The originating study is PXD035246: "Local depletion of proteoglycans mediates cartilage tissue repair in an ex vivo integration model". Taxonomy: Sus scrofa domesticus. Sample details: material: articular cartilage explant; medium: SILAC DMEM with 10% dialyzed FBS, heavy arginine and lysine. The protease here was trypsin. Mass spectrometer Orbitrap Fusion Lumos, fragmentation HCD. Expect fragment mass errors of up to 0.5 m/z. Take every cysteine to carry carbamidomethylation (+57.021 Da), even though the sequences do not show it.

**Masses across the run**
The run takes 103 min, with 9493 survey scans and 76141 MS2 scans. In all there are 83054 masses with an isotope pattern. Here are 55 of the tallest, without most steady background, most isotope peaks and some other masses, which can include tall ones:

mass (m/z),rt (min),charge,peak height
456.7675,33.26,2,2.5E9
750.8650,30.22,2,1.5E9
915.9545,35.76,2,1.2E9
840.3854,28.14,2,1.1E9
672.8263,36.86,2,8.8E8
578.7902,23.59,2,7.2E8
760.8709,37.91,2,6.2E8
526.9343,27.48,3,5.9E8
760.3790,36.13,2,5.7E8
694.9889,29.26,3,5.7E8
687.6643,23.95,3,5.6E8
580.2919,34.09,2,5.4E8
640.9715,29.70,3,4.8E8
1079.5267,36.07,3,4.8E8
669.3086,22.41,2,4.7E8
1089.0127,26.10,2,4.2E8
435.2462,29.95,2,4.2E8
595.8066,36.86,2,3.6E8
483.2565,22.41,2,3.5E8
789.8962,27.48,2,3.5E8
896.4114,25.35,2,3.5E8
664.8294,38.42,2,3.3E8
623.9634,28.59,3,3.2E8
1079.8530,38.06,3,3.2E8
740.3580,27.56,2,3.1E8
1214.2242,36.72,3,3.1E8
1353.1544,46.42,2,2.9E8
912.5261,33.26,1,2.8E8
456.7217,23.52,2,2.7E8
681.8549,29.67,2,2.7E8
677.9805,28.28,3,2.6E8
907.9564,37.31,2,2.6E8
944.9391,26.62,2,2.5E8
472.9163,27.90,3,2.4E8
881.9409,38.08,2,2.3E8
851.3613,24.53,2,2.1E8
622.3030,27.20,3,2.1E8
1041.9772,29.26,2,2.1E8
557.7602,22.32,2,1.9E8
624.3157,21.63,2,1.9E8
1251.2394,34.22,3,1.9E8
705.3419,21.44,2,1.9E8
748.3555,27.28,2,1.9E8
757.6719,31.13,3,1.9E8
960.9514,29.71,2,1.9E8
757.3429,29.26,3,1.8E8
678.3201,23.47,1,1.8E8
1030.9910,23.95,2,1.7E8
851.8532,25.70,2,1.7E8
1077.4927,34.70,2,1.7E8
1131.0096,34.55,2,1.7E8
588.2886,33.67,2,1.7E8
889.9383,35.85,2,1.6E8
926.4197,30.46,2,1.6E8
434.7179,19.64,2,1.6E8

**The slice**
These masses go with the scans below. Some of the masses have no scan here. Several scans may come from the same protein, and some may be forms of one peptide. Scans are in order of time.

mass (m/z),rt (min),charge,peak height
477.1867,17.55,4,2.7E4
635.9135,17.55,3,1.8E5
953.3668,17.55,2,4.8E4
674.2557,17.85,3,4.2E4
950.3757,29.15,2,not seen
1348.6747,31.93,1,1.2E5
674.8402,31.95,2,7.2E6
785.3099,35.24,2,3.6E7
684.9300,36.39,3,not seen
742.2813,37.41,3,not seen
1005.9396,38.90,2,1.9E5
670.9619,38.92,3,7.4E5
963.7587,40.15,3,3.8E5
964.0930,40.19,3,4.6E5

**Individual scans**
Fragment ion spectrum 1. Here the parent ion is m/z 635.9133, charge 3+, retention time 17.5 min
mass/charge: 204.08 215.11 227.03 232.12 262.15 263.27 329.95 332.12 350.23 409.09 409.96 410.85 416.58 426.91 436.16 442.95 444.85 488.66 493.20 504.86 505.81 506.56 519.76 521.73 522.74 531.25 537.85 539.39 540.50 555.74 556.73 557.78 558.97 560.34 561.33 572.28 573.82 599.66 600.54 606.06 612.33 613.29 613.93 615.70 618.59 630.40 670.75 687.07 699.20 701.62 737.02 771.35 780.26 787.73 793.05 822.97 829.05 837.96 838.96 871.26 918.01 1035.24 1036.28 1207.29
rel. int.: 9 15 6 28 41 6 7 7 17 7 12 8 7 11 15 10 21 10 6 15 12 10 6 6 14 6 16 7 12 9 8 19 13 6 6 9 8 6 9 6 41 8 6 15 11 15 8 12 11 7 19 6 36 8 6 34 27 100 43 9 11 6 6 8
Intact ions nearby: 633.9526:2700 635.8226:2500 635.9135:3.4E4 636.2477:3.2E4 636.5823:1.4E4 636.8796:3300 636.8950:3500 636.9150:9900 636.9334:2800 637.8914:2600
Fragment assignments:
262.15 y2 +SR
699.20 y6
350.23 y6++
871.26 y8 +GD
436.16 y8++
557.78 y10++ +KD
615.70 y11++ +D
737.02 y13++ +DQ
780.26 y14++ +S
837.96 y15++ +D
918.01 y16++ +C
612.33 y16+++
232.12 b2 +AC
1035.24 b9
1207.29 b11 +GD
822.97 b15++
771.35 y14-H2O++
829.05 y15-H2O++
531.25 b5-H2O
537.85 b10-H2O++
204.08 a2
Best hit: ACDSDQDKDGDGHQDSR
Confidence in the match: 99%
Protein: Cartilage oligomeric matrix protein (COMP, A0A8D2BJ94)

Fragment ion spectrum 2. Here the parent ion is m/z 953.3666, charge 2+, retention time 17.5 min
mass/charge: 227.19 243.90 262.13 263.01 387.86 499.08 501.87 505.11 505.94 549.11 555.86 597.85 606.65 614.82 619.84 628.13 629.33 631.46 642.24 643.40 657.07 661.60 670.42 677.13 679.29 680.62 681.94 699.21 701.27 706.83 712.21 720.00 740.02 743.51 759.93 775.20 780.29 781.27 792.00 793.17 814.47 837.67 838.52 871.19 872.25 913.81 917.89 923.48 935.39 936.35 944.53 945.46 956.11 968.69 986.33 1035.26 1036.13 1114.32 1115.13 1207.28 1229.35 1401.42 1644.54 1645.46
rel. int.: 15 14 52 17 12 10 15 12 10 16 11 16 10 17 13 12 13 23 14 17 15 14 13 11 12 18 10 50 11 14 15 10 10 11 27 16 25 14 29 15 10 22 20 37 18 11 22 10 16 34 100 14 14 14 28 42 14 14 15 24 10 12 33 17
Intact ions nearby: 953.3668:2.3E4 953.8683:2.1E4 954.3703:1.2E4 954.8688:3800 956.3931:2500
Same neutral mass as scan 1, at another charge and at about the same time. Recurring here: that scan's b9, b11, y2, y6, y8, y14++, y15++ and y16++.
Fragment assignments:
262.13 y2 +SR
505.11 y4 +QD
642.24 y5 +H
699.21 y6 +G
871.19 y8 +GD
986.33 y9 +D
1114.32 y10 +K
1229.35 y11 +D
679.29 y12++ +Q
780.29 y14++ +SD
837.67 y15++ +D
917.89 y16++ +C
549.11 b5
677.13 b6 +Q
1035.26 b9 +DKD
1207.28 b11 +GD
1401.42 b13 +GH
701.27 b13++
1644.54 b15 +QD
775.20 b7-NH3
944.53 precursor-H2O++
872.25 y8 isotope
1036.13 b9 isotope
1645.46 b15 isotope
Best hit: ACDSDQDKDGDGHQDSR
Confidence in the match: 99%
Protein: Cartilage oligomeric matrix protein (COMP, A0A8D2BJ94)

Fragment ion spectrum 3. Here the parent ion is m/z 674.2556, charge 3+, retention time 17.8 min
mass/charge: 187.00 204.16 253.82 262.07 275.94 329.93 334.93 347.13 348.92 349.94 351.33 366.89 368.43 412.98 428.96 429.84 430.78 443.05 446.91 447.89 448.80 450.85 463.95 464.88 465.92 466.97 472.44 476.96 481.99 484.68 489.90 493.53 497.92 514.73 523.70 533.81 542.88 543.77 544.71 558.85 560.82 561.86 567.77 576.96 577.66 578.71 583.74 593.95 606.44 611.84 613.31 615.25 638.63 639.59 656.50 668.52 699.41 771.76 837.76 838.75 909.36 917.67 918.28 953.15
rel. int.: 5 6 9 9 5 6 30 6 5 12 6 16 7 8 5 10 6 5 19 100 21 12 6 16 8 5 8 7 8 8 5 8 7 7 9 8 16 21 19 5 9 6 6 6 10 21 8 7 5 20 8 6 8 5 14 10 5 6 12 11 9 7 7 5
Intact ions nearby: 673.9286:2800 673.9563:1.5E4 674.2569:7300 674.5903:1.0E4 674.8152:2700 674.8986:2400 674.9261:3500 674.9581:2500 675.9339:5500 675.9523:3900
Relative to scan 2, the neutral mass is about 115.03 Da heavier. Shared peaks include that scan's y2, y6 and y15++.
Fragment assignments:
262.07 y2 +SR
699.41 y6
493.53 y9++ +DGD
615.25 y11++ +DK
837.76 y15++
187.00 b2 +DA
347.13 b3 +C
668.52 precursor-H2O+++
Best hit: DACDSDQDKDGDGHQDSR
Confidence in the match: 50%
Next best: other 50%
Protein: Cartilage oligomeric matrix protein (COMP, A0A8D2BJ94), if the peptide is right

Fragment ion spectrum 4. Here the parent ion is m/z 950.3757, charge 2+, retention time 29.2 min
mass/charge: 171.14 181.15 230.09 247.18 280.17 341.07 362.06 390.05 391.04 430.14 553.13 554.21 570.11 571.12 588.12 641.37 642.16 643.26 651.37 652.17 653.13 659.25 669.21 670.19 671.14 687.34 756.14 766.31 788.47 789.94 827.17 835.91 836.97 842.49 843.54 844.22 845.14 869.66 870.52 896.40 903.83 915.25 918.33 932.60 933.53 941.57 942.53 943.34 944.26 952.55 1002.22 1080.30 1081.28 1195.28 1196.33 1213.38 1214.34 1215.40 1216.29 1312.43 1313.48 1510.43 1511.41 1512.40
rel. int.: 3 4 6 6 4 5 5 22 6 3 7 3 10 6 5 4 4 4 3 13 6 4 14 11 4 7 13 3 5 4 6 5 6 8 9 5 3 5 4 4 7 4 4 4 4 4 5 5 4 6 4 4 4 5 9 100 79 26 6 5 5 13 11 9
Fragment assignments:
844.22 y7
915.25 y8 +A
1002.22 y9 +S
1213.38 y11 +PN
1510.43 y14 +PTV
835.91 y15++ +C
230.09 b2 +DN
390.05 b3 +C
687.34 b6 +PTV
1195.28 y11-H2O
1196.33 y11-NH3
669.21 b6-H2O
766.31 b7-H2O
362.06 a3
659.25 a6
570.11 b5-H2O or y5-H2O
756.14 a7 or y14++
391.04 b3 isotope
1214.34 y11 isotope
1511.41 y14 isotope
Best hit: DNCPTVPNSAQQDSDHD
Confidence in the match: 99%
Protein: Cartilage oligomeric matrix protein (COMP, A0A8D2BJ94)

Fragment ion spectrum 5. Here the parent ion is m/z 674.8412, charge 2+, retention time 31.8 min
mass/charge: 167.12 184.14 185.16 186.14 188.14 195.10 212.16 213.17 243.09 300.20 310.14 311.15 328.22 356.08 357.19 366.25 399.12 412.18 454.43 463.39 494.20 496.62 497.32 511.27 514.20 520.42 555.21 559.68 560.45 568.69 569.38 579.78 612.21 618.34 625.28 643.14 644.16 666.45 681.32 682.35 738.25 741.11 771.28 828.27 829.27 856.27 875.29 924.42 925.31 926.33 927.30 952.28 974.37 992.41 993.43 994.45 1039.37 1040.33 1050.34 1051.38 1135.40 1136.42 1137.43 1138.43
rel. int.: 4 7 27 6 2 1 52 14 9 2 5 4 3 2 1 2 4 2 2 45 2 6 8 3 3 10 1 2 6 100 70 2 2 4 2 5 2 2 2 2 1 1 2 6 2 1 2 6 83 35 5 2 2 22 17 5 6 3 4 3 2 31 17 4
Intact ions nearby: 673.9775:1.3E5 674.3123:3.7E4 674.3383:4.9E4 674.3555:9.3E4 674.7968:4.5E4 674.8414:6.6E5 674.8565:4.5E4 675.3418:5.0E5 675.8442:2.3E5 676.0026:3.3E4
Fragment assignments:
300.20 y2 +DR[+10.0083]
399.12 y3 +V
514.20 y4 +D
643.14 y5 +E
828.27 y7 +GQ
925.31 y8 +P
463.39 y8++
1039.37 y9 +N
520.42 y9++
1136.42 y10 +P
568.69 y10++
618.34 y11++ +V
310.14 b3 +LVP
167.12 y1-H2O
195.10 b2-H2O
185.16 a2 or y1
644.16 y5 isotope
829.27 y7 isotope
926.33 y8 isotope
1040.33 y9 isotope
1137.43 y10 isotope
Best hit: LVPNPGQEDVDR[+10.0083]
Confidence in the match: 99%
Protein: Cartilage oligomeric matrix protein (COMP, A0A8D2BJ94)

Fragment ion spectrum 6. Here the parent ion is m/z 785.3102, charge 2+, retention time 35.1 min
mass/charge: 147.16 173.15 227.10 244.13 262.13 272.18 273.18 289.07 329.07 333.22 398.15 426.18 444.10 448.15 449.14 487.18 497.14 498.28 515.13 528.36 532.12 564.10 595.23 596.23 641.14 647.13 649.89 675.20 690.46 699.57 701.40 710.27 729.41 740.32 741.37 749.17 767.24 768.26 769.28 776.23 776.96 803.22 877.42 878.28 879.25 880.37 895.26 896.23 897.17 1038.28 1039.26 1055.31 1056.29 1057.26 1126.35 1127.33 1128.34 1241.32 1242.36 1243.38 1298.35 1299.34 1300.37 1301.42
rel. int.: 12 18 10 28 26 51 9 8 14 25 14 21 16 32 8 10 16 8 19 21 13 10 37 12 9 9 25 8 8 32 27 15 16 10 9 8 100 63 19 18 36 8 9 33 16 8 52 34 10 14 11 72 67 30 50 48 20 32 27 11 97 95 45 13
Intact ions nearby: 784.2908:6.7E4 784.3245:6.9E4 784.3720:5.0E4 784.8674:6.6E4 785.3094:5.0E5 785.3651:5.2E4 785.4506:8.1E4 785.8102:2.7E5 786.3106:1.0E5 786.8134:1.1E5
Fragment assignments:
147.16 y1 +K
262.13 y2 +D
333.22 y3 +A
448.15 y4 +D
595.23 y5 +F
710.27 y6 +D
767.24 y7 +G
895.26 y8 +Q
1055.31 y9 +C
528.36 y9++
1126.35 y10 +A
1241.32 y11 +D
1298.35 y12 +G
649.89 y12++
699.57 y13++ +V
272.18 b3 +DGV
329.07 b4 +G
444.10 b5 +D
515.13 b6 +A
675.20 b7 +C
803.22 b8 +Q
878.28 y8-NH3
1038.28 y9-NH3
426.18 b5-H2O
497.14 b6-H2O
487.18 a6
647.13 a7
244.13 a3 or y2-H2O
776.23 precursor-H2O++
449.14 y4 isotope
596.23 y5 isotope
768.26 y7 isotope
879.25 y8-NH3 isotope
896.23 y8 isotope
1039.26 y9-NH3 isotope
1242.36 y11 isotope
1299.34 y12 isotope
Best hit: DGVGDACQGDFDADK
Confidence in the match: 99%
Protein: Cartilage oligomeric matrix protein (COMP, A0A8D2BJ94)

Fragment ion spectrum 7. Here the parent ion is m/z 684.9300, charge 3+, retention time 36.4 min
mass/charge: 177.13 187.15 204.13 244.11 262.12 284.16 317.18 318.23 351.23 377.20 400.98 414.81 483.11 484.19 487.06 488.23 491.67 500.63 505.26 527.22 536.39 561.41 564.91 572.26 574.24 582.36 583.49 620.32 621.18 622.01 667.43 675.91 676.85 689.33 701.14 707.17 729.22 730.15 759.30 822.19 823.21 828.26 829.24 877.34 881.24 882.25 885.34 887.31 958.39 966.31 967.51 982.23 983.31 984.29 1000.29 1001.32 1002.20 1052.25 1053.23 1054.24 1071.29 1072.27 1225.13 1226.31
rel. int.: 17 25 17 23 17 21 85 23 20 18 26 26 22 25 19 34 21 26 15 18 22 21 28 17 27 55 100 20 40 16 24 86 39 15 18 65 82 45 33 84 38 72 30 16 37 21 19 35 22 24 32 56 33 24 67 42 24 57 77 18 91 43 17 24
Fragment assignments:
262.12 y2 +KD
377.20 y3 +D
505.26 y4 +Q
707.17 y6 +SD
822.19 y7 +D
982.23 y8 +C
1053.23 y9 +A
729.22 b6
828.26 b7 +V
414.81 b7++
885.34 b8 +G
1000.29 b9 +D
500.63 b9++
1071.29 b10 +A
536.39 b10++
487.06 y4-H2O
887.31 b16-H2O++
701.14 a6
491.67 y8++ or b9-H2O++
527.22 y9++ or b10-H2O++
730.15 b6 isotope
823.21 y7 isotope
829.24 b7 isotope
983.31 y8 isotope
1001.32 b9 isotope
1054.24 y9 isotope
1072.27 b10 isotope
Best hit: DVDHDFVGDACDSDQDKD
Confidence in the match: 99%
Protein: Cartilage oligomeric matrix protein (COMP, A0A8D2BJ94)

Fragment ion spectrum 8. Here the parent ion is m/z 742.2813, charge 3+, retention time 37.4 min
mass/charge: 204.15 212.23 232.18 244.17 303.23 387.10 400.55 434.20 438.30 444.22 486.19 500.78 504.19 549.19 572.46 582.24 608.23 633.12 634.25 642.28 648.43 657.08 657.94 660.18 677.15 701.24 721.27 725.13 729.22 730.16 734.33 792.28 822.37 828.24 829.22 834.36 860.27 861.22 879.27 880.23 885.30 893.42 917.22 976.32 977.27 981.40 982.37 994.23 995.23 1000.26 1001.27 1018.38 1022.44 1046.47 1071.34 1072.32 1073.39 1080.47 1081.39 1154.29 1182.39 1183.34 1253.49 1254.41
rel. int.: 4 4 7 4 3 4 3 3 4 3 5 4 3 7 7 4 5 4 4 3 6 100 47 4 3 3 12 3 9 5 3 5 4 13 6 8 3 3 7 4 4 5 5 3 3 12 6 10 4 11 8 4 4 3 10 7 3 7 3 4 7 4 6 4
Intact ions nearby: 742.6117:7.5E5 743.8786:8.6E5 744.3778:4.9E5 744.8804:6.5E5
Against scan 7, the neutral mass is about 172.05 Da heavier. Shared peaks include that scan's b6, b7, b8, b9 and b10. Moved by the same mass: scan 7's y2 to 434.20 (y4 here), y3 to 549.19 (y5 here), y4 to 677.15 (y6 here), y6 to 879.27 (y8 here), y7 to 994.23 (y9 here).
Fragment assignments:
434.20 y4
549.19 y5 +D
677.15 y6 +Q
792.28 y7 +D
879.27 y8 +S
994.23 y9 +D
1154.29 y10 +C
822.37 y15++
582.24 b5
729.22 b6 +F
828.24 b7 +V
885.30 b8 +G
1000.26 b9 +D
1071.34 b10 +A
660.18 y6-NH3
861.22 y8-H2O
976.32 y9-H2O
701.24 a6
730.16 b6 isotope
829.22 b7 isotope
880.23 y8 isotope
995.23 y9 isotope
1001.27 b9 isotope
1072.32 b10 isotope
Best hit: DVDHDFVGDACDSDQDKDGD
Confidence in the match: 99%
Protein: Cartilage oligomeric matrix protein (COMP, A0A8D2BJ94)

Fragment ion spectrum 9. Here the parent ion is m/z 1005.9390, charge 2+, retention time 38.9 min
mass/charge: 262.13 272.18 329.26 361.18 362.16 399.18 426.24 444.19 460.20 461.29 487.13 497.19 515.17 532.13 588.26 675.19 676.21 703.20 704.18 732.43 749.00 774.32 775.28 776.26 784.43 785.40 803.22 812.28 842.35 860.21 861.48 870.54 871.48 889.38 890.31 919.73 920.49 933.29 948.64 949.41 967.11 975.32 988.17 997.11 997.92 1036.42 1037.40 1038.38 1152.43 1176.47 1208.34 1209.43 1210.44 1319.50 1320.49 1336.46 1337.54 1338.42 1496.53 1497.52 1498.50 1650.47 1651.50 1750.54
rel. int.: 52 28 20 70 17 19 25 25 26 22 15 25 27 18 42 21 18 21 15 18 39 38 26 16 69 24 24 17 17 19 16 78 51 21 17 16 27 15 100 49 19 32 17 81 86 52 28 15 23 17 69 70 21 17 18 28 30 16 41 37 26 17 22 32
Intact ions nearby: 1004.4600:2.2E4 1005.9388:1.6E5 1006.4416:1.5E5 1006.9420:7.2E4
Against scan 6, the neutral mass is about 441.26 Da heavier. Shared peaks include scan 6's b3, b4, b5, b6, b7, b8 and y2. Moved by the same mass: scan 6's y1 to 588.26 (y5 here), y3 to 774.32 (y7 here), y4 to 889.38 (y8 here), y5 to 1036.42 (y9 here), y7 to 1208.34 (y11 here).
Fragment assignments:
262.13 y2 +DK
361.18 y3 +V
460.20 y4 +V
588.26 y5 +K
703.20 y6 +D
774.32 y7 +A
889.38 y8 +D
1036.42 y9 +F
1208.34 y11 +GD
1336.46 y12 +Q
1496.53 y13 +C
749.00 y13++
784.43 y14++ +A
870.54 y16++ +GD
919.73 y17++ +V
948.64 y18++ +G
272.18 b3 +DGV
329.26 b4 +G
444.19 b5 +D
515.17 b6 +A
675.19 b7 +C
803.22 b8 +Q
860.21 b9 +G
975.32 b10 +D
1650.47 b16
1319.50 y12-NH3
861.48 y16-H2O++
426.24 b5-H2O
497.19 b6-H2O
487.13 a6
842.35 b9-H2O or y15++
997.11 precursor-H2O++
997.92 precursor-NH3++
362.16 y3 isotope
1037.40 y9 isotope
1497.52 y13 isotope
1651.50 b16 isotope
Best hit: DGVGDACQGDFDADKVVDK
Confidence in the match: 99%
Protein: Cartilage oligomeric matrix protein (COMP, A0A8D2BJ94)

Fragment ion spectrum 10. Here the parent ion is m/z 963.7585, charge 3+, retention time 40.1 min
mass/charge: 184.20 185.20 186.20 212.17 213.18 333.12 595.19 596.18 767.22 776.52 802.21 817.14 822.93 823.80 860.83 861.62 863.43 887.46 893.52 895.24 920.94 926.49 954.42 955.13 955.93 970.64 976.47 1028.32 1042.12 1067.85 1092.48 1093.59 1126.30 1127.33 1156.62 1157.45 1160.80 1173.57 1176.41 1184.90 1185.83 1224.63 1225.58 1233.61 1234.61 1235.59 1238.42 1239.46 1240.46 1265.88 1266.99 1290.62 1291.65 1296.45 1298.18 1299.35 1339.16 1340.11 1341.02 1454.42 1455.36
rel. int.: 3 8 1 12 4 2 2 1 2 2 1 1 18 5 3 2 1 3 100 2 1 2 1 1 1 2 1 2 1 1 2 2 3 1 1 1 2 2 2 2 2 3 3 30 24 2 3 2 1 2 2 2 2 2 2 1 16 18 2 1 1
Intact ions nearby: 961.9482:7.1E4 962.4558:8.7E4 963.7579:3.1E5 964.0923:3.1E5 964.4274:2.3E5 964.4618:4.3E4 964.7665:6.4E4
Relative to scan 6, this peptide measures about 1319.65 Da heavier. The peaks in common include scan 6's y5, y7, y8 and y10.
Fragment assignments:
595.19 y5
767.22 y7 +GD
895.24 y8 +Q
1126.30 y10 +AC
1184.90 y22++
1233.61 y23++ +P
822.93 y23+++
1290.62 y24++ +N
860.83 y24+++
1339.16 y25++ +P
893.52 y25+++
185.20 a2
596.18 y5 isotope
1127.33 y10 isotope
Best hit: LVPNPGQEDVDRDGVGDACQGDFDADK
Confidence in the match: 99%
Protein: Cartilage oligomeric matrix protein (COMP, A0A8D2BJ94)

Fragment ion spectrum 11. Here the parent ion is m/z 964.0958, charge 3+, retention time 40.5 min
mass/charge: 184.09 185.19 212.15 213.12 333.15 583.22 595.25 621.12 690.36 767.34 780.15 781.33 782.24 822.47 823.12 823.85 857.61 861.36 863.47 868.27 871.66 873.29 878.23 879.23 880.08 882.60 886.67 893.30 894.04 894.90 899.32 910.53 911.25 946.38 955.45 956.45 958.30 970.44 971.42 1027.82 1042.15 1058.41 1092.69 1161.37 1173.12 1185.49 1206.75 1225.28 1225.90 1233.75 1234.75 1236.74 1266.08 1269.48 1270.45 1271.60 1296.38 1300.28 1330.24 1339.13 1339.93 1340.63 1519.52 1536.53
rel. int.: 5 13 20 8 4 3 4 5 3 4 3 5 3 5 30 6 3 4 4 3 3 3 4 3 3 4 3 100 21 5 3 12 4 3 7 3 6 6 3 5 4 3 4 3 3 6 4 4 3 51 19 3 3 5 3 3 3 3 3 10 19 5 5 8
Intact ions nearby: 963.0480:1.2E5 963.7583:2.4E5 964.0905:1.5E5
Fragment assignments:
333.15 y3 +ADK
595.25 y5 +FD
767.34 y7 +GD
863.47 y16++
970.44 y18++ +VD
1092.69 y20++ +ED
1233.75 y23++ +PGQ
823.12 y23+++
1339.13 y25++ +PN
893.30 y25+++
882.60 b17++
185.19 a2
Best hit: LVPNPGQEDVDRDGVGDACQGDFDADK as its M+1 isotope
Confidence in the match: 85%
Next best: other 15%
Protein: Cartilage oligomeric matrix protein (COMP, A0A8D2BJ94)

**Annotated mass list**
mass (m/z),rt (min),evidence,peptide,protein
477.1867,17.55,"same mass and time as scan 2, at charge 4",ACDSDQDKDGDGHQDSR,COMP
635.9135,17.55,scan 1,ACDSDQDKDGDGHQDSR,COMP
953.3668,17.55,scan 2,ACDSDQDKDGDGHQDSR,COMP
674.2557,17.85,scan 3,DACDSDQDKDGDGHQDSR (uncertain),"COMP, if the peptide is right"
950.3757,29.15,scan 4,DNCPTVPNSAQQDSDHD,COMP
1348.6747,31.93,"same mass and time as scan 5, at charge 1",LVPNPGQEDVDR[+10.0083],COMP
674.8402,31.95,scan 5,LVPNPGQEDVDR[+10.0083],COMP
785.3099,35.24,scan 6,DGVGDACQGDFDADK,COMP
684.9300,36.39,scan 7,DVDHDFVGDACDSDQDKD,COMP
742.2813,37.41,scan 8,DVDHDFVGDACDSDQDKDGD,COMP
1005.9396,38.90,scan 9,DGVGDACQGDFDADKVVDK,COMP
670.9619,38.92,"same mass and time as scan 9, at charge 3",DGVGDACQGDFDADKVVDK,COMP
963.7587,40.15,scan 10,LVPNPGQEDVDRDGVGDACQGDFDADK,COMP
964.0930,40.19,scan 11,LVPNPGQEDVDRDGVGDACQGDFDADK as its M+1 isotope,COMP

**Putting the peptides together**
- Scans 1, 2, 4, 5, 6, 7, 8, 9, 10 and 11: 8 peptides of Cartilage oligomeric matrix protein (COMP, A0A8D2BJ94). These scans cover residues 419-461 and 485-515 of its 758 residues. Scan 3 may belong here too.